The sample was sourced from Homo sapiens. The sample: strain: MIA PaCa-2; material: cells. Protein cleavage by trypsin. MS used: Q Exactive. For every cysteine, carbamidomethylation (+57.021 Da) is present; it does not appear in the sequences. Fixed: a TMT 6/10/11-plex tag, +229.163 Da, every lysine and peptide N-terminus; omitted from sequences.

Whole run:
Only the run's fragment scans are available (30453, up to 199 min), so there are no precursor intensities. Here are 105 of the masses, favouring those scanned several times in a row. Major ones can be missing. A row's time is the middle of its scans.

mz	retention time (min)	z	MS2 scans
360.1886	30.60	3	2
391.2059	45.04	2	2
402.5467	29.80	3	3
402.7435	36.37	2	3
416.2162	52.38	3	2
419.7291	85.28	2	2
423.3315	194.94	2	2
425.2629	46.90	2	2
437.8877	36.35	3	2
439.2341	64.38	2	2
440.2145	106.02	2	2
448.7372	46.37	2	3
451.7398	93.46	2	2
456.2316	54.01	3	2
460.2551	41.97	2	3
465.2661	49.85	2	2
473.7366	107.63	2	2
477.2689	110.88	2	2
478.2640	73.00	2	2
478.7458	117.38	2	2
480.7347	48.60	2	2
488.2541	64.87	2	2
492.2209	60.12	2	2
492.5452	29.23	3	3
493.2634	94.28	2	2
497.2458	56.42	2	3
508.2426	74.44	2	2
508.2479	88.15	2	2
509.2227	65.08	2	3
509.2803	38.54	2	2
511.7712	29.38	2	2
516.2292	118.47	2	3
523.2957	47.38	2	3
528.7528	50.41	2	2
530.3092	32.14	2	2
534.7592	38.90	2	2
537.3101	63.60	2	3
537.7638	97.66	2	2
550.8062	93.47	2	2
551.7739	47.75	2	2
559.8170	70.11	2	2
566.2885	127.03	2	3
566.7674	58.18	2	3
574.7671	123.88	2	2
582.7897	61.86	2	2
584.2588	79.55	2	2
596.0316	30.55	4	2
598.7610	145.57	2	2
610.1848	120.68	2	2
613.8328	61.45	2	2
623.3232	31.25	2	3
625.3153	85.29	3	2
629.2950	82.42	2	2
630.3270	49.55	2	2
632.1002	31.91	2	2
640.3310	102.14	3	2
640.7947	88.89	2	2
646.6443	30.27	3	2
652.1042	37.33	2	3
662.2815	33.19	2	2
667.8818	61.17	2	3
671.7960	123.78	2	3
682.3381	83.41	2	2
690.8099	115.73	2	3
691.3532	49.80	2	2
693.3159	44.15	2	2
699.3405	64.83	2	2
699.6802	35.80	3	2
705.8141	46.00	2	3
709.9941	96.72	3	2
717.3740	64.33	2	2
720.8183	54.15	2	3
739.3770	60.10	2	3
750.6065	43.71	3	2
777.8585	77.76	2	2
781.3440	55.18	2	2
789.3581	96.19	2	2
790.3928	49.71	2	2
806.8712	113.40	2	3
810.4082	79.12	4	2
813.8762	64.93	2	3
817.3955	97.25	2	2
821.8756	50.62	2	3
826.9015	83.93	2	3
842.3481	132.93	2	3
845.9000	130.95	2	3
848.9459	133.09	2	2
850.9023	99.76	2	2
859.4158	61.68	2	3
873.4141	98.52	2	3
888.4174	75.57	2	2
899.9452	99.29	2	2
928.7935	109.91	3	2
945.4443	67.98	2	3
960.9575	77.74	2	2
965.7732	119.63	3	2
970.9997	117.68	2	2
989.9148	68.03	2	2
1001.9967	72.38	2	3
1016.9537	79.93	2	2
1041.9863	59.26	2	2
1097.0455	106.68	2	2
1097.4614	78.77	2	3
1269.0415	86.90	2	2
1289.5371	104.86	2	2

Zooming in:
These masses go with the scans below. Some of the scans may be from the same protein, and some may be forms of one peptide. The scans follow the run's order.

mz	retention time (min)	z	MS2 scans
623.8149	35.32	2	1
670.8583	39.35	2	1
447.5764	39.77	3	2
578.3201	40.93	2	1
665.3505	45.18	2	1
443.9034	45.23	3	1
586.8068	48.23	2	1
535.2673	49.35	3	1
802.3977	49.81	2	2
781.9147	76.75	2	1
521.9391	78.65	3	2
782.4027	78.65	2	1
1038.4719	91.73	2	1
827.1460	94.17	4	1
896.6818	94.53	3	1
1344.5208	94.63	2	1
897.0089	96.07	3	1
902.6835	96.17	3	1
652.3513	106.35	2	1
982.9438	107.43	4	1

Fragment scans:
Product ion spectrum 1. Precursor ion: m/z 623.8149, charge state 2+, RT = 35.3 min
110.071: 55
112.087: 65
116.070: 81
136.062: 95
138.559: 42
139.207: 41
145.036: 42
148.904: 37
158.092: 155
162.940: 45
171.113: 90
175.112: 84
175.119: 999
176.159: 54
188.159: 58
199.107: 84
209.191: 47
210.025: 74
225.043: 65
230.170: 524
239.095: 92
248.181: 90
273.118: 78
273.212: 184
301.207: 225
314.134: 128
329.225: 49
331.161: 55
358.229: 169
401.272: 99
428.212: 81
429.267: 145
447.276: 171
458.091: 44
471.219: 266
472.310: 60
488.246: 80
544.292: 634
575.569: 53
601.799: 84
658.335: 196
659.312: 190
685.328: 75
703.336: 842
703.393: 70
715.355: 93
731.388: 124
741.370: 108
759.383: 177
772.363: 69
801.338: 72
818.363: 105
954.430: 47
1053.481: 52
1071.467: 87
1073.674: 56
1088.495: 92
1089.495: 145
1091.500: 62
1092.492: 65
Likeliest peptide: AGADGGTPTDR
Match confidence: 99%
From: Zinc finger CCCH domain-containing protein 4 (ZC3H4, Q9UPT8)
Peak assignments:
| m/z | ion |
|---|---|
| 112.087 | imm(R-NH3) |
| 158.092 | y(1)-NH3 |
| 171.113 | TP-CO internal |
| 175.119 | y(1) |
| 199.107 | TP internal |
| 230.170 | intact tag |
| 273.118 | y(2)-NH3 |
| 273.212 | a(1) |
| 301.207 | b(1) |
| 314.134 | PTD internal |
| 358.229 | b(2) |
| 401.272 | a(3) |
| 429.267 | b(3) |
| 471.219 | y(4)-NH3 |
| 488.246 | y(4) |
| 544.292 | b(4) |
| 658.335 | b(6) |
| 685.328 | y(7)-H2O |
| 703.336 | y(7) |
| 731.388 | a(7) |
| 741.370 | b(7)-H2O |
| 759.383 | b(7) |
| 801.338 | y(8)-NH3 |
| 818.363 | y(8) |

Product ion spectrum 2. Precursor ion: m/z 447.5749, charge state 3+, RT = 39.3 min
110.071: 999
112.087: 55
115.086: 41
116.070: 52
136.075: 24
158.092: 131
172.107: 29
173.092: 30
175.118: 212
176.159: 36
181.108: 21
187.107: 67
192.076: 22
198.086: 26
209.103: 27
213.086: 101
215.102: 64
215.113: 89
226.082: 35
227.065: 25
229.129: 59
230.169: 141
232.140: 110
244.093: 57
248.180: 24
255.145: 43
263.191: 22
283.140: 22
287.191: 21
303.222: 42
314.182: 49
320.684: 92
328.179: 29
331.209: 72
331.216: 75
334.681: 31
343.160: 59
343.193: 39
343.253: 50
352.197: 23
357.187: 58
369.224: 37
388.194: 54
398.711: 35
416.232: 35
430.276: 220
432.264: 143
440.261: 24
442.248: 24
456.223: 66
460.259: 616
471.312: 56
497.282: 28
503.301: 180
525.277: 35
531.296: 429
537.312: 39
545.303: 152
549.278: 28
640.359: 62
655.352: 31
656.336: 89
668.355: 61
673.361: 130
Likeliest peptide: TEAHQDVVGR
Match confidence: 99%
From: RNA cytidine acetyltransferase (NAT10, Q9H0A0)
Peak assignments:
| m/z | ion |
|---|---|
| 110.071 | imm(H) |
| 112.087 | imm(R-NH3) |
| 158.092 | y(1)-NH3 |
| 175.118 | y(1) |
| 181.108 | AH-CO internal |
| 187.107 | DV-CO internal |
| 209.103 | AH internal |
| 215.102 | DV internal |
| 215.113 | y(2)-NH3 |
| 230.169 | intact tag |
| 232.140 | y(2) |
| 244.093 | QD internal |
| 303.222 | a(1) |
| 314.182 | y(3)-NH3 |
| 328.179 | y(6)-H2O^2 |
| 331.209 | y(3) |
| 331.216 | b(1) |
| 334.681 | b(4)^2 |
| 343.160 | QDV internal |
| 398.711 | b(5)^2 |
| 430.276 | y(4) |
| 432.264 | a(2) |
| 442.248 | b(2)-H2O |
| 456.223 | b(6)^2 |
| 460.259 | b(2) |
| 503.301 | a(3) |
| 531.296 | b(3) |
| 545.303 | y(5) |
| 640.359 | a(4) |
| 655.352 | y(6)-H2O |
| 656.336 | y(6)-NH3 |
| 668.355 | b(4) |
| 673.361 | y(6) |

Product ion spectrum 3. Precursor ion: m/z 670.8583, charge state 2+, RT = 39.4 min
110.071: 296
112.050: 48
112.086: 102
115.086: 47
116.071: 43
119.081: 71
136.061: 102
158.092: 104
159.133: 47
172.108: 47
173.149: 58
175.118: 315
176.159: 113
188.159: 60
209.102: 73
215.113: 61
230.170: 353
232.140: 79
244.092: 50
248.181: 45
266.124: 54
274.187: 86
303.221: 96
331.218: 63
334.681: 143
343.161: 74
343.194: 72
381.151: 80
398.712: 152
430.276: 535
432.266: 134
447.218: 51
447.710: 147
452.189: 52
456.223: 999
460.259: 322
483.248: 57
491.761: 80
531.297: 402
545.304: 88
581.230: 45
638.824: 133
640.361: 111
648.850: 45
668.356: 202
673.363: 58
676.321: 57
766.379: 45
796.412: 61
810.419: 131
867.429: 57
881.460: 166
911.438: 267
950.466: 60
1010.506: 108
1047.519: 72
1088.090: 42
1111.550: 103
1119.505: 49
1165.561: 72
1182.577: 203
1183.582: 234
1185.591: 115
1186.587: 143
Same neutral mass as scan 2, at another charge and at about the same time. The peaks in common include that scan's b(4), b(5)^2, b(6)^2, y(1), y(2), y(4), y(5) and y(6).
Likeliest peptide: TEAHQDVVGR
Match confidence: 99%
From: RNA cytidine acetyltransferase (NAT10, Q9H0A0)
Peak assignments:
| m/z | ion |
|---|---|
| 110.071 | imm(H) |
| 112.086 | imm(R-NH3) |
| 158.092 | y(1)-NH3 |
| 175.118 | y(1) |
| 209.102 | AH internal |
| 215.113 | y(2)-NH3 |
| 230.170 | intact tag |
| 232.140 | y(2) |
| 244.092 | QD internal |
| 266.124 | HQ internal |
| 303.221 | a(1) |
| 331.218 | b(1) |
| 343.161 | QDV internal |
| 381.151 | HQD internal |
| 398.712 | b(5)^2 |
| 430.276 | y(4) |
| 432.266 | a(2) |
| 447.218 | b(6)-H2O^2 |
| 447.710 | b(6)-NH3^2 |
| 452.189 | AHQD internal |
| 456.223 | b(6)^2 |
| 460.259 | b(2) |
| 531.297 | b(3) |
| 545.304 | y(5) |
| 640.361 | a(4) |
| 668.356 | b(4) |
| 673.363 | y(6) |
| 796.412 | b(5) |
| 810.419 | y(7) |
| 881.460 | y(8) |
| 911.438 | b(6) |
| 1010.506 | b(7) |

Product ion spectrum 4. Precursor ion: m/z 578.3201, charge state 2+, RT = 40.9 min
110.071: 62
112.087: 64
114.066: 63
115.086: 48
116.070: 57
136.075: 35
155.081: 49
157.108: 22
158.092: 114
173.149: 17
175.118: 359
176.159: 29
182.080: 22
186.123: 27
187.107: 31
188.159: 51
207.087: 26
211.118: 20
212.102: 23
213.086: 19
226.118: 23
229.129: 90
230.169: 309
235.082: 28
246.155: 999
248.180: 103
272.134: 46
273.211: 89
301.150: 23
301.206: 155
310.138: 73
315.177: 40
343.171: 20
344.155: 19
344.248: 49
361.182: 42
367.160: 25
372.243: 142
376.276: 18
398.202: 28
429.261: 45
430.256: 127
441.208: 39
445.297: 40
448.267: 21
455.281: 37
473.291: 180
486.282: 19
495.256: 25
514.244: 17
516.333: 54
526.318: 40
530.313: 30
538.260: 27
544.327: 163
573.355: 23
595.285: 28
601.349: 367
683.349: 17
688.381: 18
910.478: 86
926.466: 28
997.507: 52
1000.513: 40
Likeliest peptide: AATAGPPN[Deamidated]AR
Match confidence: 99%
From: Zinc finger CCCH domain-containing protein 4 (ZC3H4, Q9UPT8)
Peak assignments:
| m/z | ion |
|---|---|
| 112.087 | imm(R-NH3) |
| 155.081 | GP internal |
| 157.108 | y(1)-H2O |
| 158.092 | y(1)-NH3 |
| 175.118 | y(1) |
| 213.086 | PN[Deamidated] internal |
| 226.118 | AGP internal |
| 229.129 | y(2)-NH3 |
| 230.169 | intact tag |
| 246.155 | y(2) |
| 273.211 | a(1) |
| 301.150 | ATAG internal |
| 301.206 | b(1) |
| 310.138 | PPN[Deamidated] internal |
| 343.171 | y(3)-H2O |
| 344.155 | y(3)-NH3 |
| 344.248 | a(2) |
| 361.182 | y(3) |
| 367.160 | GPPN[Deamidated] internal |
| 372.243 | b(2) |
| 441.208 | y(4)-NH3 |
| 445.297 | a(3) |
| 455.281 | b(3)-H2O |
| 473.291 | b(3) |
| 516.333 | a(4) |
| 526.318 | b(4)-H2O |
| 538.260 | y(5)-NH3 |
| 544.327 | b(4) |
| 573.355 | a(5) |
| 595.285 | y(6)-NH3 |
| 601.349 | b(5) |
| 683.349 | y(7) |
| 910.478 | b(8) |

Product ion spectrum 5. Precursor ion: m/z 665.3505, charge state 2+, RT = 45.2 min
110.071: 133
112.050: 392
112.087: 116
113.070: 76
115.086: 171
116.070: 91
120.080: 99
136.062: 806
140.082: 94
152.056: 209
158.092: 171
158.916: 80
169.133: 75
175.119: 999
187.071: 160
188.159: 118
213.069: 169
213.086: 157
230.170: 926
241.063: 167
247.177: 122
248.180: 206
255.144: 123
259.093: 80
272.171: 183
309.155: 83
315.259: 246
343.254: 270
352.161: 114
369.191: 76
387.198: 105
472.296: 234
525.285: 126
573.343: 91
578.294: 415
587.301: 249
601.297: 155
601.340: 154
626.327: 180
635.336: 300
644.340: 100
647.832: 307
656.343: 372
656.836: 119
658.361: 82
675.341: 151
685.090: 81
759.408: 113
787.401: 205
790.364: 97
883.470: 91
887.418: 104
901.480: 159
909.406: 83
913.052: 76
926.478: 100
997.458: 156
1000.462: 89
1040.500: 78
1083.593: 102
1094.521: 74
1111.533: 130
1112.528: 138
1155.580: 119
Likeliest peptide: IEEGERPDR
Match confidence: 99%
From: Helicase MOV-10 (MOV10, Q9HCE1)
Peak assignments:
| m/z | ion |
|---|---|
| 112.087 | imm(R-NH3) |
| 158.092 | y(1)-NH3 |
| 175.119 | y(1) |
| 230.170 | intact tag |
| 315.259 | a(1) |
| 343.254 | b(1) |
| 369.191 | y(3)-H2O |
| 387.198 | y(3) |
| 472.296 | b(2) |
| 525.285 | y(4)-H2O |
| 573.343 | a(3) |
| 578.294 | b(8)^2 |
| 601.340 | b(3) |
| 656.343 | parent-H2O^2 |
| 656.836 | parent-NH3^2 |
| 658.361 | b(4) |
| 759.408 | a(5) |
| 787.401 | b(5) |
| 926.478 | b(6)-NH3 |
| 1155.580 | b(8) |

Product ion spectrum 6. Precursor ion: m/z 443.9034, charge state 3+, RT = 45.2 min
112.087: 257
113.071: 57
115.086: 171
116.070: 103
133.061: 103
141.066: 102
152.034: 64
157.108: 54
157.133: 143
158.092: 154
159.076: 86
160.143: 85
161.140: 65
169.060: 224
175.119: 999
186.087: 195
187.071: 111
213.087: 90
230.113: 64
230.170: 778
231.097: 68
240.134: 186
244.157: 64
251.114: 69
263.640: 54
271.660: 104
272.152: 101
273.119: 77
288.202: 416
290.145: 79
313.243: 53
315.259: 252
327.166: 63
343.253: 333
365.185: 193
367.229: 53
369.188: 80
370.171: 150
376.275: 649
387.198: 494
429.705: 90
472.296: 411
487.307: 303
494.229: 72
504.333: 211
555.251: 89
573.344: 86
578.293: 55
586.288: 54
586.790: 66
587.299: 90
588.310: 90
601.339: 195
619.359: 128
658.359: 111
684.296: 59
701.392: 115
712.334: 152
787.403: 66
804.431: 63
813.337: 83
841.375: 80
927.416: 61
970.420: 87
Same neutral mass as scan 5, at another charge and at about the same time. The peaks in common include scan 5's b(1), b(2), b(3), b(4), b(5), b(8)^2, y(1) and y(3).
Likeliest peptide: IEEGERPDR
Match confidence: 99%
From: Helicase MOV-10 (MOV10, Q9HCE1)
Peak assignments:
| m/z | ion |
|---|---|
| 112.087 | imm(R-NH3) |
| 157.108 | y(1)-H2O |
| 158.092 | y(1)-NH3 |
| 159.076 | EG-CO internal |
| 169.060 | EG-H2O internal |
| 175.119 | y(1) |
| 187.071 | EG internal |
| 213.087 | PD internal |
| 230.170 | intact tag |
| 263.640 | y(4)-NH3^2 |
| 272.152 | y(4)^2 |
| 273.119 | y(2)-NH3 |
| 290.145 | y(2) |
| 315.259 | a(1) |
| 343.253 | b(1) |
| 365.185 | y(6)^2 |
| 369.188 | y(3)-H2O |
| 370.171 | y(3)-NH3 |
| 387.198 | y(3) |
| 429.705 | y(7)^2 |
| 472.296 | b(2) |
| 494.229 | y(8)^2 |
| 573.344 | a(3) |
| 578.293 | b(8)^2 |
| 601.339 | b(3) |
| 658.359 | b(4) |
| 712.334 | y(6)-NH3 |
| 787.403 | b(5) |
| 841.375 | y(7)-NH3 |
| 970.420 | y(8)-NH3 |

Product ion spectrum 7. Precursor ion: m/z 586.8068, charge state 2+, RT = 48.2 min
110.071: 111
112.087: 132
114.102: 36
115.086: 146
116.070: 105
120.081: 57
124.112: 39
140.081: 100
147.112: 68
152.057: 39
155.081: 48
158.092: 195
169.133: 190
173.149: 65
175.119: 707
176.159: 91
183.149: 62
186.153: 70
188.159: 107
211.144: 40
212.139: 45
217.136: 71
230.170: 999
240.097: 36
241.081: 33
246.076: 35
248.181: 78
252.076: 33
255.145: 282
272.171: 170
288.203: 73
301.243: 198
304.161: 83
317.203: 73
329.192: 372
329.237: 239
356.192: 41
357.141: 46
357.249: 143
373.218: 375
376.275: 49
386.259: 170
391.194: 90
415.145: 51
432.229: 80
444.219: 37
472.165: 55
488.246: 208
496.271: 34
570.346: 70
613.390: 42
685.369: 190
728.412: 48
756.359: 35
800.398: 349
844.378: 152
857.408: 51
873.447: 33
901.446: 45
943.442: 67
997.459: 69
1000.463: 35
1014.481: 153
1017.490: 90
Likeliest peptide: VGPSDDTPR
Match confidence: 99%
From: Phosphoinositide 3-kinase regulatory subunit 4 (PIK3R4, Q99570)
Peak assignments:
| m/z | ion |
|---|---|
| 112.087 | imm(R-NH3) |
| 155.081 | GP internal |
| 158.092 | y(1)-NH3 |
| 175.119 | y(1) |
| 230.170 | intact tag |
| 255.145 | y(2)-NH3 |
| 272.171 | y(2) |
| 301.243 | a(1) |
| 329.237 | b(1) |
| 356.192 | y(3)-NH3 |
| 357.141 | GPSD internal |
| 373.218 | y(3) |
| 386.259 | b(2) |
| 415.145 | PSDD internal |
| 488.246 | y(4) |
| 570.346 | b(4) |
| 685.369 | b(5) |
| 800.398 | b(6) |
| 844.378 | y(8) |
| 873.447 | a(7) |
| 901.446 | b(7) |

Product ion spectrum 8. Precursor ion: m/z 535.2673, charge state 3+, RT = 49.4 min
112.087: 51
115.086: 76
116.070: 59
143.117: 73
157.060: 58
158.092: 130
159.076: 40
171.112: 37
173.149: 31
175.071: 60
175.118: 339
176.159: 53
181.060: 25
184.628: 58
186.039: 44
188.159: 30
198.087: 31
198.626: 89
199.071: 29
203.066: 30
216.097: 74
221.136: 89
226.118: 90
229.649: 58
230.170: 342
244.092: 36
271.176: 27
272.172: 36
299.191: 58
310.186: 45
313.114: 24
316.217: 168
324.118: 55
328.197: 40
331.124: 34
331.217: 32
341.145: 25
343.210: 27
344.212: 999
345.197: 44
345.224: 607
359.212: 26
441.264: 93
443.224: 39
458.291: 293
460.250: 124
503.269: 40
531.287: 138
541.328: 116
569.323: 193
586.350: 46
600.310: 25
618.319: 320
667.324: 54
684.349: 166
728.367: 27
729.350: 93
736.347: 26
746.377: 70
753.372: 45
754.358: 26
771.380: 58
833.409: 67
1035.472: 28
Likeliest peptide: NPQN[Deamidated]SSQSADGLR
Match confidence: 99%
From: Splicing factor U2AF 35 kDa subunit (U2AF1, Q01081)
Peak assignments:
| m/z | ion |
|---|---|
| 112.087 | imm(R-NH3) |
| 143.117 | GL-CO internal |
| 157.060 | SS-H2O internal |
| 158.092 | y(1)-NH3 |
| 159.076 | SA internal |
| 171.112 | GL internal |
| 175.071 | SS internal |
| 175.118 | y(1) |
| 198.087 | SQ-H2O internal |
| 203.066 | N[Deamidated]S internal |
| 216.097 | SQ internal |
| 226.118 | PQ internal |
| 230.170 | intact tag |
| 244.092 | QN[Deamidated] internal |
| 271.176 | y(2)-NH3 |
| 313.114 | QN[Deamidated]S-H2O internal |
| 316.217 | a(1) |
| 328.197 | y(3)-NH3 |
| 331.124 | QN[Deamidated]S internal |
| 341.145 | PQN[Deamidated] internal |
| 344.212 | b(1) |
| 345.224 | y(3) |
| 441.264 | b(2) |
| 443.224 | y(4)-NH3 |
| 460.250 | y(4) |
| 531.287 | y(5) |
| 541.328 | a(3) |
| 569.323 | b(3) |
| 600.310 | y(6)-H2O |
| 618.319 | y(6) |
| 667.324 | b(4)-NH3 |
| 684.349 | b(4) |
| 728.367 | y(7)-H2O |
| 729.350 | y(7)-NH3 |
| 746.377 | y(7) |
| 753.372 | b(5)-H2O |
| 754.358 | b(5)-NH3 |
| 771.380 | b(5) |
| 833.409 | y(8) |
| 1035.472 | y(10) |

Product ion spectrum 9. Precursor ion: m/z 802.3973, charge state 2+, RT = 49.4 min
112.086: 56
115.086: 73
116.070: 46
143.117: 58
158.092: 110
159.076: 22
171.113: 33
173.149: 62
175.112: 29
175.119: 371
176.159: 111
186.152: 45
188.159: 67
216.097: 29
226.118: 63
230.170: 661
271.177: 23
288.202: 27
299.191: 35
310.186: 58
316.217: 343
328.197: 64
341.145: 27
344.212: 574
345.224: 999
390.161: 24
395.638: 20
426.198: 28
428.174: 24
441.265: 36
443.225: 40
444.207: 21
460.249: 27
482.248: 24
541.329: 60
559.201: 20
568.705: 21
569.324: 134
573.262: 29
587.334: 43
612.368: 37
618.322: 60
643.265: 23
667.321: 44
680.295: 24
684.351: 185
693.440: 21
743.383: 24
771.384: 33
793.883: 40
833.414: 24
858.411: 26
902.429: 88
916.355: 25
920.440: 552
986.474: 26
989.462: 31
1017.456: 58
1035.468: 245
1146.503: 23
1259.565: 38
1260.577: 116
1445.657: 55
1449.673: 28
Same neutral mass as scan 8, in a different charge state and at about the same time. Recurring here: that scan's b(4), b(5), y(1), y(3), y(4), y(6), y(8) and y(10).
Likeliest peptide: NPQN[Deamidated]SSQSADGLR
Match confidence: 99%
From: Splicing factor U2AF 35 kDa subunit (U2AF1, Q01081)
Peak assignments:
| m/z | ion |
|---|---|
| 112.086 | imm(R-NH3) |
| 143.117 | GL-CO internal |
| 158.092 | y(1)-NH3 |
| 159.076 | SA internal |
| 171.113 | GL internal |
| 175.119 | y(1) |
| 216.097 | SQ internal |
| 226.118 | PQ internal |
| 230.170 | intact tag |
| 271.177 | y(2)-NH3 |
| 288.202 | y(2) |
| 316.217 | a(1) |
| 328.197 | y(3)-NH3 |
| 341.145 | PQN[Deamidated] internal |
| 344.212 | b(1) |
| 345.224 | y(3) |
| 390.161 | SSQS internal |
| 428.174 | PQN[Deamidated]S internal |
| 441.265 | b(2) |
| 443.225 | y(4)-NH3 |
| 460.249 | y(4) |
| 541.329 | a(3) |
| 569.324 | b(3) |
| 573.262 | y(11)-H2O^2 |
| 618.322 | y(6) |
| 643.265 | PQN[Deamidated]SSQ internal |
| 667.321 | b(4)-NH3 |
| 684.351 | b(4) |
| 743.383 | a(5) |
| 771.384 | b(5) |
| 793.883 | parent-NH3^2 |
| 833.414 | y(8) |
| 858.411 | b(6) |
| 902.429 | y(9)-H2O |
| 920.440 | y(9) |
| 986.474 | b(7) |
| 1017.456 | y(10)-H2O |
| 1035.468 | y(10) |
| 1146.503 | y(11)-NH3 |
| 1259.565 | b(10) |
| 1260.577 | y(12) |

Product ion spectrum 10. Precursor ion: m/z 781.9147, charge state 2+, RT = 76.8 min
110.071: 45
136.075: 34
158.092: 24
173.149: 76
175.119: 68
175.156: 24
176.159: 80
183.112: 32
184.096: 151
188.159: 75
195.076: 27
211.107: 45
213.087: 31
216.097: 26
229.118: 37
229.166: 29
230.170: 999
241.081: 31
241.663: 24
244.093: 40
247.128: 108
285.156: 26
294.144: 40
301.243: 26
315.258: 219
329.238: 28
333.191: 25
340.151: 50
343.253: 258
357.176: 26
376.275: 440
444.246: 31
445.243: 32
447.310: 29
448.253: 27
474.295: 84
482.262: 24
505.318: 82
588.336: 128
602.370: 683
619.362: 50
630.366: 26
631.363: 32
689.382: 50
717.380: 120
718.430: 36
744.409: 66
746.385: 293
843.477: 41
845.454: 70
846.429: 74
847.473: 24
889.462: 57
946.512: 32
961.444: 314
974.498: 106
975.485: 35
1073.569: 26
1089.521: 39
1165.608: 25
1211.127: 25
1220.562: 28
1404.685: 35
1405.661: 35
Likeliest peptide: IMNEEDPEK
Match confidence: 90%
From: PAT complex subunit CCDC47 (CCDC47, Q96A33)
Peak assignments:
| m/z | ion |
|---|---|
| 213.087 | DP internal |
| 216.097 | NE-CO internal |
| 230.170 | intact tag |
| 244.093 | NE internal |
| 315.258 | a(1) |
| 343.253 | b(1) |
| 376.275 | y(1) |
| 474.295 | b(2) |
| 505.318 | y(2) |
| 588.336 | b(3) |
| 602.370 | y(3) |
| 689.382 | a(4) |
| 717.380 | b(4) |
| 846.429 | b(5) |
| 961.444 | b(6) |
| 975.485 | y(6) |
| 1089.521 | y(7) |
| 1220.562 | y(8) |

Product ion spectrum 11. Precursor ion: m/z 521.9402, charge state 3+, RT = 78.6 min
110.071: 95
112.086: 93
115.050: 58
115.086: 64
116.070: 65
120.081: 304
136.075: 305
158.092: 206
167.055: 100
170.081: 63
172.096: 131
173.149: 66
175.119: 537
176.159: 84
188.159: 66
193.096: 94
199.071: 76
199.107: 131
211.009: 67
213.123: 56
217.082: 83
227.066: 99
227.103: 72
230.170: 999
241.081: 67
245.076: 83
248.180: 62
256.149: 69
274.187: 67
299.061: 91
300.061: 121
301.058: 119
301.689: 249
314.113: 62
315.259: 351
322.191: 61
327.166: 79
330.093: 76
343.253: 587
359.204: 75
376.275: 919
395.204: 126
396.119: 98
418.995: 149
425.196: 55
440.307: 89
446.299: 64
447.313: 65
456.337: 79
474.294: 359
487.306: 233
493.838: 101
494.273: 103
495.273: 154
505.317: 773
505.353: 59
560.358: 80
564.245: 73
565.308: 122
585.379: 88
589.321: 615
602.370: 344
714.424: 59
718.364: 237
Relative to scan 10, the neutral mass is about 0.98 Da heavier. The peaks in common include that scan's b(1), b(2), y(1), y(2) and y(3). Shifted by that mass: scan 10's b(3) to 589.321, b(4) to 718.364.
Likeliest peptide: IMN[Deamidated]EEDPEK
Match confidence: 99%
From: PAT complex subunit CCDC47 (CCDC47, Q96A33)
Peak assignments:
| m/z | ion |
|---|---|
| 199.107 | PE-CO internal |
| 217.082 | N[Deamidated]E-CO internal |
| 227.066 | N[Deamidated]E-H2O internal |
| 227.103 | PE internal |
| 230.170 | intact tag |
| 245.076 | N[Deamidated]E internal |
| 301.689 | y(3)^2 |
| 315.259 | a(1) |
| 343.253 | b(1) |
| 359.204 | y(4)^2 |
| 376.275 | y(1) |
| 446.299 | a(2) |
| 474.294 | b(2) |
| 487.306 | y(2)-H2O |
| 505.317 | y(2) |
| 589.321 | b(3) |
| 602.370 | y(3) |
| 718.364 | b(4) |

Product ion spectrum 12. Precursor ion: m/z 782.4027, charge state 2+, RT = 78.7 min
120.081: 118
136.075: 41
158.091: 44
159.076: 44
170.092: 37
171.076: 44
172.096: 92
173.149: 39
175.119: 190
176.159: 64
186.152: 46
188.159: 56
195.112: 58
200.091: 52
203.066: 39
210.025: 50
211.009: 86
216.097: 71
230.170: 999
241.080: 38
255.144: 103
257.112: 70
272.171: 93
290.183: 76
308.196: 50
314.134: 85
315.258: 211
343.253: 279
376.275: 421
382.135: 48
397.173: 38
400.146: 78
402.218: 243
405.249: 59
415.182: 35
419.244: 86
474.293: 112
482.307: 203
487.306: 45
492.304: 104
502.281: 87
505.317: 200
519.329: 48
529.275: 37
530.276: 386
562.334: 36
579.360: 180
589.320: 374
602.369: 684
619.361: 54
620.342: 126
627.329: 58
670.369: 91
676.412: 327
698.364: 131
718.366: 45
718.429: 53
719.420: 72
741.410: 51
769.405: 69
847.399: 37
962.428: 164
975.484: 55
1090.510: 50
The same neutral mass as scan 11, in a different charge state and at about the same time. Recurring here: scan 11's b(1), b(2), b(3), b(4), y(1), y(2) and y(3).
Likeliest peptide: IMN[Deamidated]EEDPEK
Match confidence: 99%
From: PAT complex subunit CCDC47 (CCDC47, Q96A33)
Peak assignments:
| m/z | ion |
|---|---|
| 230.170 | intact tag |
| 315.258 | a(1) |
| 343.253 | b(1) |
| 376.275 | y(1) |
| 474.293 | b(2) |
| 487.306 | y(2)-H2O |
| 505.317 | y(2) |
| 589.320 | b(3) |
| 602.369 | y(3) |
| 718.366 | b(4) |
| 847.399 | b(5) |
| 962.428 | b(6) |
| 975.484 | y(6) |
| 1090.510 | y(7) |

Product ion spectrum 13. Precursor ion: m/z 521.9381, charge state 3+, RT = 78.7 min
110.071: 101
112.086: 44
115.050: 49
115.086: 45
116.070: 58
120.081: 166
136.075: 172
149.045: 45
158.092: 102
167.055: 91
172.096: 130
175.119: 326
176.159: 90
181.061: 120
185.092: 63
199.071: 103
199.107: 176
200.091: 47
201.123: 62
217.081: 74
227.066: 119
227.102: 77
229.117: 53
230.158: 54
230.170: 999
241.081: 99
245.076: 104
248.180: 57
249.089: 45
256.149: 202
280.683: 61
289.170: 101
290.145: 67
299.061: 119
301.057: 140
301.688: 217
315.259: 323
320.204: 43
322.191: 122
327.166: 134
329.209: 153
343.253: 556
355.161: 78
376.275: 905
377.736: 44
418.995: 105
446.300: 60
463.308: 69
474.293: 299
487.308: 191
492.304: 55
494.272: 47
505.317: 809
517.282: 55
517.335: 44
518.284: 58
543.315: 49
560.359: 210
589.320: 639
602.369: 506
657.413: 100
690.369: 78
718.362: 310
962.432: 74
The same neutral mass as scan 12, in a different charge state and at about the same time. Recurring here: scan 12's b(1), b(2), b(3), b(4), b(6), y(1), y(2) and y(3).
Likeliest peptide: IMN[Deamidated]EEDPEK
Match confidence: 99%
From: PAT complex subunit CCDC47 (CCDC47, Q96A33)
Peak assignments:
| m/z | ion |
|---|---|
| 199.107 | PE-CO internal |
| 217.081 | N[Deamidated]E-CO internal |
| 227.066 | N[Deamidated]E-H2O internal |
| 227.102 | PE internal |
| 230.170 | intact tag |
| 245.076 | N[Deamidated]E internal |
| 301.688 | y(3)^2 |
| 315.259 | a(1) |
| 343.253 | b(1) |
| 376.275 | y(1) |
| 446.300 | a(2) |
| 474.293 | b(2) |
| 487.308 | y(2)-H2O |
| 505.317 | y(2) |
| 589.320 | b(3) |
| 602.369 | y(3) |
| 690.369 | a(4) |
| 718.362 | b(4) |
| 962.432 | b(6) |

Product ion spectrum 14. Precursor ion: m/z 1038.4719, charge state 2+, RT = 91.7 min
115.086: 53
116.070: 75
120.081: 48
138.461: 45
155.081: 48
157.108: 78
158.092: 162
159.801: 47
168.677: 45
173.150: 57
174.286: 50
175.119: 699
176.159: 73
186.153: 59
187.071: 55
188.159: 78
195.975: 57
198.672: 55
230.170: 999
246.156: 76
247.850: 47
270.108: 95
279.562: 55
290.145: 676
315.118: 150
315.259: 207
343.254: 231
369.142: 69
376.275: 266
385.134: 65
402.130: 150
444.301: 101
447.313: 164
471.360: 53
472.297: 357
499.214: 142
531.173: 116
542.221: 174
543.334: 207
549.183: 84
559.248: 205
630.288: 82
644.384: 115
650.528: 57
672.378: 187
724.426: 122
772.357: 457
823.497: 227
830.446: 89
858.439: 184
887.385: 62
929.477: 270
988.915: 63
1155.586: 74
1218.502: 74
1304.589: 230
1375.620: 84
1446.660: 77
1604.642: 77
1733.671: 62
Likeliest peptide: LEAEGEAMEDAAAPGDDR
Match confidence: 99%
From: Isoform 2 of NADH dehydrogenase [ubiquinone] flavoprotein 3, mitochondrial (NDUFV3, P56181-2)
Peak assignments:
| m/z | ion |
|---|---|
| 155.081 | PG internal |
| 157.108 | y(1)-H2O |
| 158.092 | y(1)-NH3 |
| 175.119 | y(1) |
| 187.071 | EG internal |
| 230.170 | intact tag |
| 270.108 | PGD internal |
| 290.145 | y(2) |
| 315.259 | a(1) |
| 343.254 | b(1) |
| 385.134 | PGDD internal |
| 444.301 | a(2) |
| 472.297 | b(2) |
| 542.221 | y(5)-NH3 |
| 543.334 | b(3) |
| 559.248 | y(5) |
| 630.288 | y(6) |
| 644.384 | a(4) |
| 672.378 | b(4) |
| 772.357 | y(8) |
| 830.446 | a(6) |
| 858.439 | b(6) |
| 887.385 | y(9) |
| 929.477 | b(7) |
| 1218.502 | y(12) |
| 1304.589 | b(10) |
| 1375.620 | b(11) |
| 1446.660 | b(12) |
| 1604.642 | y(16) |

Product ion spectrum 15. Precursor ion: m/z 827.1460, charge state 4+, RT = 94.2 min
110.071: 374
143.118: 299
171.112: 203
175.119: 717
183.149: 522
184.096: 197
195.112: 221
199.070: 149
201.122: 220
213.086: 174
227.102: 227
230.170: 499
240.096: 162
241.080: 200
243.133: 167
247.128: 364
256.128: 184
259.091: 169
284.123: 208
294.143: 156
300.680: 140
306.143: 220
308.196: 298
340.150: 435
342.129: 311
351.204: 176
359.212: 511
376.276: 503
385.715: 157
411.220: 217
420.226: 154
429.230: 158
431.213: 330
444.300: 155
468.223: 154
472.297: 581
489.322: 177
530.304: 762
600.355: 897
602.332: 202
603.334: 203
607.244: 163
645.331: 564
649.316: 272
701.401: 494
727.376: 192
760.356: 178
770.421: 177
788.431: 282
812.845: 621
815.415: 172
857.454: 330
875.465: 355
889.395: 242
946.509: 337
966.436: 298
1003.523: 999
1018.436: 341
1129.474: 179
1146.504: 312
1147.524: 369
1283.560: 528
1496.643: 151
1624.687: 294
Likeliest peptide: ELQTSSAGLEEPPLPEDHQEEDDNLQR
Match confidence: 99%
From: Evolutionarily conserved signaling intermediate in Toll pathway, mitochondrial (ECSIT, Q9BQ95)
Peak assignments:
| m/z | ion |
|---|---|
| 110.071 | imm(H) |
| 143.118 | GL-CO internal |
| 171.112 | GL internal |
| 175.119 | y(1) |
| 195.112 | PP internal |
| 227.102 | EP internal |
| 230.170 | intact tag |
| 241.080 | EE-H2O internal |
| 243.133 | LE internal |
| 259.091 | EE internal |
| 308.196 | PPL internal |
| 342.129 | PED internal |
| 359.212 | b(1) |
| 444.300 | a(2) |
| 472.297 | b(2) |
| 530.304 | y(4) |
| 600.355 | b(3) |
| 607.244 | PEDHQ internal |
| 645.331 | y(5) |
| 649.316 | PPLPED internal |
| 701.401 | b(4) |
| 760.356 | y(6) |
| 770.421 | b(5)-H2O |
| 788.431 | b(5) |
| 812.845 | y(13)^2 |
| 857.454 | b(6)-H2O |
| 875.465 | b(6) |
| 889.395 | y(7) |
| 946.509 | b(7) |
| 966.436 | y(16)^2 |
| 1003.523 | b(8) |
| 1018.436 | y(8) |
| 1129.474 | y(9)-NH3 |
| 1146.504 | y(9) |
| 1283.560 | y(10) |
| 1624.687 | y(13) |

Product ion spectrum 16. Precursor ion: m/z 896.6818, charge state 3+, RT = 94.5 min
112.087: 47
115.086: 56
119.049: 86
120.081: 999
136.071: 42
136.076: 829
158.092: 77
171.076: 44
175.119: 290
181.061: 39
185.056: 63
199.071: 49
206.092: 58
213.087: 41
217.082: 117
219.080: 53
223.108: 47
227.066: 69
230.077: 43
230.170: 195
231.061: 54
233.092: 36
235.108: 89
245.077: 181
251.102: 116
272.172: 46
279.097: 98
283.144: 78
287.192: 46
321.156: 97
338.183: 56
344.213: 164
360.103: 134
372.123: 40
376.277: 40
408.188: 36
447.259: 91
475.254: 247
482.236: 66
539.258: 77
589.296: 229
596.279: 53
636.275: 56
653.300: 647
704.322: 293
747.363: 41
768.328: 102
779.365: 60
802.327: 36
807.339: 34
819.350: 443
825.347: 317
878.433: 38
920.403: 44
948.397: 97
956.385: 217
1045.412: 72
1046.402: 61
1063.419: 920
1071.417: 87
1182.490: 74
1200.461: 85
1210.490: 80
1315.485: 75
Likeliest peptide: GGMNDDEDFYDEDMGDGGGGSYR
Match confidence: 99%
From: Zinc finger CCCH domain-containing protein 4 (ZC3H4, Q9UPT8)
Peak assignments:
| m/z | ion |
|---|---|
| 112.087 | imm(R-NH3) |
| 120.081 | imm(F) |
| 136.076 | imm(Y) |
| 158.092 | y(1)-NH3 |
| 175.119 | y(1) |
| 217.082 | DE-CO internal |
| 223.108 | SY-CO internal |
| 227.066 | DE-H2O internal |
| 230.077 | ND internal |
| 230.170 | intact tag |
| 231.061 | DD internal |
| 233.092 | SY-H2O internal |
| 245.077 | DE internal |
| 251.102 | SY internal |
| 279.097 | YD internal |
| 287.192 | b(1) |
| 321.156 | y(2)-NH3 |
| 338.183 | y(2) |
| 344.213 | b(2) |
| 360.103 | DDE internal |
| 408.188 | y(3)-NH3 |
| 447.259 | a(3) |
| 475.254 | b(3) |
| 482.236 | y(4) |
| 539.258 | y(5) |
| 589.296 | b(4) |
| 596.279 | y(6) |
| 636.275 | y(7)-NH3 |
| 653.300 | y(7) |
| 704.322 | b(5) |
| 768.328 | y(8) |
| 802.327 | b(6)-NH3 |
| 807.339 | y(9)-H2O |
| 819.350 | b(6) |
| 825.347 | y(9) |
| 920.403 | a(7) |
| 948.397 | b(7) |
| 956.385 | y(10) |
| 1045.412 | b(8)-H2O |
| 1046.402 | b(8)-NH3 |
| 1063.419 | b(8) |
| 1071.417 | y(11) |
| 1182.490 | a(9) |
| 1200.461 | y(12) |
| 1210.490 | b(9) |
| 1315.485 | y(13) |

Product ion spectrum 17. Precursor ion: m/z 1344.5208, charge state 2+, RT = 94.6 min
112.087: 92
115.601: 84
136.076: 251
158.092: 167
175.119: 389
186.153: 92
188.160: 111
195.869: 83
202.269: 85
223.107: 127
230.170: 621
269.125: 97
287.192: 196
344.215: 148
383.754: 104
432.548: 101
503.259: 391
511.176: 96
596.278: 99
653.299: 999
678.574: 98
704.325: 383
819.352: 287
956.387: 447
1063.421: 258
The same neutral mass as scan 16, in a different charge state and at about the same time. Recurring here: scan 16's b(2), b(5), b(6), b(8), y(1), y(6), y(7) and y(10).
Likeliest peptide: GGMNDDEDFYDEDMGDGGGGSYR
Match confidence: 90%
From: Zinc finger CCCH domain-containing protein 4 (ZC3H4, Q9UPT8)
Peak assignments:
| m/z | ion |
|---|---|
| 112.087 | imm(R-NH3) |
| 136.076 | imm(Y) |
| 158.092 | y(1)-NH3 |
| 175.119 | y(1) |
| 230.170 | intact tag |
| 287.192 | b(1) |
| 344.215 | b(2) |
| 596.278 | y(6) |
| 653.299 | y(7) |
| 704.325 | b(5) |
| 819.352 | b(6) |
| 956.387 | y(10) |
| 1063.421 | b(8) |

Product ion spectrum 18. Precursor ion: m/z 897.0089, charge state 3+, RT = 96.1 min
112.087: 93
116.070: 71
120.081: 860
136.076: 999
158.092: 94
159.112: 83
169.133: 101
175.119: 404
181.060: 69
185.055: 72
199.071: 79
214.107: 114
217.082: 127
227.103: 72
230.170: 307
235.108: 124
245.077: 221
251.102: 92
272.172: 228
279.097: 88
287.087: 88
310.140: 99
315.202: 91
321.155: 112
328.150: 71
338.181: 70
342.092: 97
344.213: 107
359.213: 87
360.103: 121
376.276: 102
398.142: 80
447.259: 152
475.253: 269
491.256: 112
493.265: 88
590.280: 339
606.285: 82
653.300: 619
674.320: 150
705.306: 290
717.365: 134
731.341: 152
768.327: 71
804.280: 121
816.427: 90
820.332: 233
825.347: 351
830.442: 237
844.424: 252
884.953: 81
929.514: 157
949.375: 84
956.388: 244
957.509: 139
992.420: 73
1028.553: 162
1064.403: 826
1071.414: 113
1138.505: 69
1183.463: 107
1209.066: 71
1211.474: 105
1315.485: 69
Against scan 17, this peptide measures about 0.98 Da heavier. Recurring here: scan 17's b(2), y(1), y(7) and y(10). Shifted by that mass: scan 17's b(5) to 705.306, b(6) to 820.332, b(8) to 1064.403.
Likeliest peptide: GGMN[Deamidated]DDEDFYDEDMGDGGGGSYR
Match confidence: 99%
From: Zinc finger CCCH domain-containing protein 4 (ZC3H4, Q9UPT8)
Peak assignments:
| m/z | ion |
|---|---|
| 112.087 | imm(R-NH3) |
| 120.081 | imm(F) |
| 136.076 | imm(Y) |
| 158.092 | y(1)-NH3 |
| 175.119 | y(1) |
| 217.082 | DE-CO internal |
| 230.170 | intact tag |
| 245.077 | DE internal |
| 251.102 | SY internal |
| 279.097 | YD internal |
| 321.155 | y(2)-NH3 |
| 338.181 | y(2) |
| 342.092 | DDE-H2O internal |
| 344.213 | b(2) |
| 360.103 | DDE internal |
| 447.259 | a(3) |
| 475.253 | b(3) |
| 590.280 | b(4) |
| 653.300 | y(7) |
| 705.306 | b(5) |
| 768.327 | y(8) |
| 820.332 | b(6) |
| 825.347 | y(9) |
| 949.375 | b(7) |
| 956.388 | y(10) |
| 1064.403 | b(8) |
| 1071.414 | y(11) |
| 1211.474 | b(9) |
| 1315.485 | y(13) |

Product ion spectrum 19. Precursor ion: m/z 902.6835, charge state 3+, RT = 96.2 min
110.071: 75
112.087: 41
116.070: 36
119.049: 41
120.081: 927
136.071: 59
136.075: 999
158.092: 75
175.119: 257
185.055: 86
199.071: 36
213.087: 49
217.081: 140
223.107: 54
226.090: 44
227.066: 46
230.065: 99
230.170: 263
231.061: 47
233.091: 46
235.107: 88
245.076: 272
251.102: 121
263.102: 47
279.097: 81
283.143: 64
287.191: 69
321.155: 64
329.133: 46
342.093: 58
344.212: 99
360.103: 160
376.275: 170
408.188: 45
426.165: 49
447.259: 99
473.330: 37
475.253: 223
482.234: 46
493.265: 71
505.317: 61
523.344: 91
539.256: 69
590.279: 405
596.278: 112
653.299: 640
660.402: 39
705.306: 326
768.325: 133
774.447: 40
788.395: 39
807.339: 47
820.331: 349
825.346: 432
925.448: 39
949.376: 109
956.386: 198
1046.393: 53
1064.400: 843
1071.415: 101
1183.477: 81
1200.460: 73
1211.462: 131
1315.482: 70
Likeliest peptide: GGM[Oxidation]NDDEDFYDEDMGDGGGGSYR at M+2
Match confidence: 98%
From: Zinc finger CCCH domain-containing protein 4 (ZC3H4, Q9UPT8)
Peak assignments:
| m/z | ion |
|---|---|
| 112.087 | imm(R-NH3) |
| 120.081 | imm(F) |
| 136.075 | imm(Y) |
| 158.092 | y(1)-NH3 |
| 175.119 | y(1) |
| 217.081 | DE-CO internal |
| 223.107 | SY-CO internal |
| 227.066 | DE-H2O internal |
| 230.170 | intact tag |
| 231.061 | DD internal |
| 233.091 | SY-H2O internal |
| 235.107 | DF-CO internal |
| 245.076 | DE internal |
| 251.102 | SY internal |
| 263.102 | DF internal |
| 279.097 | YD internal |
| 287.191 | b(1) |
| 321.155 | y(2)-NH3 |
| 342.093 | DDE-H2O internal |
| 344.212 | b(2) |
| 360.103 | DDE internal |
| 408.188 | y(3)-NH3 |
| 426.165 | DFY internal |
| 482.234 | y(4) |
| 539.256 | y(5) |
| 596.278 | y(6) |
| 653.299 | y(7) |
| 768.325 | y(8) |
| 807.339 | y(9)-H2O |
| 825.346 | y(9) |
| 956.386 | y(10) |
| 1071.415 | y(11) |
| 1200.460 | y(12) |
| 1315.482 | y(13) |

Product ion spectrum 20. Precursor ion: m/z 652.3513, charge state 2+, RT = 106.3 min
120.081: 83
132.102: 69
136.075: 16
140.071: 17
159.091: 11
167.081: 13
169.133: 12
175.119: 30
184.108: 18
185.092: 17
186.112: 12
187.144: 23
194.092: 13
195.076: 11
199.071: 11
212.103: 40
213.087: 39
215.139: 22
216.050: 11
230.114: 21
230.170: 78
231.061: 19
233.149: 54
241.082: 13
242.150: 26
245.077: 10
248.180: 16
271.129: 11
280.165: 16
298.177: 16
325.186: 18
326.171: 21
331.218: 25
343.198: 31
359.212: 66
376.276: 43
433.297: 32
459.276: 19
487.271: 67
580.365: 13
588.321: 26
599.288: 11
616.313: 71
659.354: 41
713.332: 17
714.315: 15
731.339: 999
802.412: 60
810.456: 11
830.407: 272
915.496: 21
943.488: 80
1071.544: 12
Likeliest peptide: EQEDVLQTL
Match confidence: 99%
From: Interferon gamma receptor 2 (IFNGR2, P38484)
Peak assignments:
| m/z | ion |
|---|---|
| 132.102 | y(1) |
| 212.103 | QT-H2O internal |
| 215.139 | y(2)-H2O |
| 230.114 | QT internal |
| 230.170 | intact tag |
| 233.149 | y(2) |
| 242.150 | LQ internal |
| 245.077 | ED internal |
| 331.218 | a(1) |
| 343.198 | y(3)-H2O |
| 359.212 | b(1) |
| 459.276 | a(2) |
| 487.271 | b(2) |
| 588.321 | a(3) |
| 599.288 | b(3)-NH3 |
| 616.313 | b(3) |
| 713.332 | b(4)-H2O |
| 714.315 | b(4)-NH3 |
| 731.339 | b(4) |
| 802.412 | a(5) |
| 830.407 | b(5) |
| 915.496 | a(6) |
| 943.488 | b(6) |
| 1071.544 | b(7) |

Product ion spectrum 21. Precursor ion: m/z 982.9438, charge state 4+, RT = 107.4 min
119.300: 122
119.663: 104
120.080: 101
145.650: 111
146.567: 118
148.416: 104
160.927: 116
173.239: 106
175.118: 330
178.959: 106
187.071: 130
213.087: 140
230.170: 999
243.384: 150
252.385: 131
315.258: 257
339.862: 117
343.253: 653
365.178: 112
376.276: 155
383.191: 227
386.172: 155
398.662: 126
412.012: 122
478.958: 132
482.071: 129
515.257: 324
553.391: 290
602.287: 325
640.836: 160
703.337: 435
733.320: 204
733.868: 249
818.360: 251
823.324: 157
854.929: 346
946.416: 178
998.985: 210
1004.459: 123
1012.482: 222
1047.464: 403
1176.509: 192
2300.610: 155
Likeliest peptide: LPLPDDREDGELEEGELEDDGAEETQDTSGGPER
Match confidence: 90%
From: Zinc finger CCCH domain-containing protein 4 (ZC3H4, Q9UPT8)
Peak assignments:
| m/z | ion |
|---|---|
| 175.118 | y(1) |
| 187.071 | GE internal |
| 213.087 | PD internal |
| 230.170 | intact tag |
| 315.258 | a(1) |
| 343.253 | b(1) |
| 515.257 | y(5) |
| 553.391 | b(3) |
| 602.287 | y(6) |
| 640.836 | b(9)^2 |
| 703.337 | y(7) |
| 733.868 | b(11)^2 |
| 818.360 | y(8) |
| 823.324 | y(16)-H2O^2 |
| 854.929 | b(13)^2 |
| 946.416 | y(9) |
| 1012.482 | b(16)^2 |
| 1047.464 | y(10) |
| 1176.509 | y(11) |

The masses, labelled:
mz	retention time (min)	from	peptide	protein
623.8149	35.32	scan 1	AGADGGTPTDR	ZC3H4
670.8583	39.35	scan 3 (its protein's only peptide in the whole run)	TEAHQDVVGR	NAT10 (rests on one peptide)
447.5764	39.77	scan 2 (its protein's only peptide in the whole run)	TEAHQDVVGR	NAT10 (rests on one peptide)
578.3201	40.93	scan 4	AATAGPPN[Deamidated]AR	ZC3H4
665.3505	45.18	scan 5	IEEGERPDR	MOV10
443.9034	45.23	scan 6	IEEGERPDR	MOV10
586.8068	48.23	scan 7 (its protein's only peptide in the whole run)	VGPSDDTPR	PIK3R4 (rests on one peptide)
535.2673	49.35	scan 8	NPQN[Deamidated]SSQSADGLR	U2AF1
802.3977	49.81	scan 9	NPQN[Deamidated]SSQSADGLR	U2AF1
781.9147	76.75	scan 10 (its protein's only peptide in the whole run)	IMNEEDPEK	CCDC47 (rests on one peptide)
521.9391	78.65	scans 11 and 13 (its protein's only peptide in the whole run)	IMN[Deamidated]EEDPEK	CCDC47 (rests on one peptide)
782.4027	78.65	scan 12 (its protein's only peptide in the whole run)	IMN[Deamidated]EEDPEK	CCDC47 (rests on one peptide)
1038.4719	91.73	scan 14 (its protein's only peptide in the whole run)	LEAEGEAMEDAAAPGDDR	NDUFV3 (rests on one peptide)
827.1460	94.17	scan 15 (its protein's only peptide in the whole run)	ELQTSSAGLEEPPLPEDHQEEDDNLQR	ECSIT (rests on one peptide)
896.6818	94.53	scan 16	GGMNDDEDFYDEDMGDGGGGSYR	ZC3H4
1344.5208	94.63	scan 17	GGMNDDEDFYDEDMGDGGGGSYR	ZC3H4
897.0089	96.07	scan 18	GGMN[Deamidated]DDEDFYDEDMGDGGGGSYR	ZC3H4
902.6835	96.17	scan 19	GGM[Oxidation]NDDEDFYDEDMGDGGGGSYR at M+2	ZC3H4
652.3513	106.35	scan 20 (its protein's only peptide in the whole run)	EQEDVLQTL	IFNGR2 (rests on one peptide)
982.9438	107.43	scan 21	LPLPDDREDGELEEGELEDDGAEETQDTSGGPER	ZC3H4

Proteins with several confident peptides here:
- Scans 1, 4, 16, 17, 18, 19 and 21: 4 peptides of Zinc finger CCCH domain-containing protein 4 (ZC3H4, Q9UPT8). These scans cover residues 48-81, 355-377, 1015-1024 and 1204-1214 of its 1303 residues.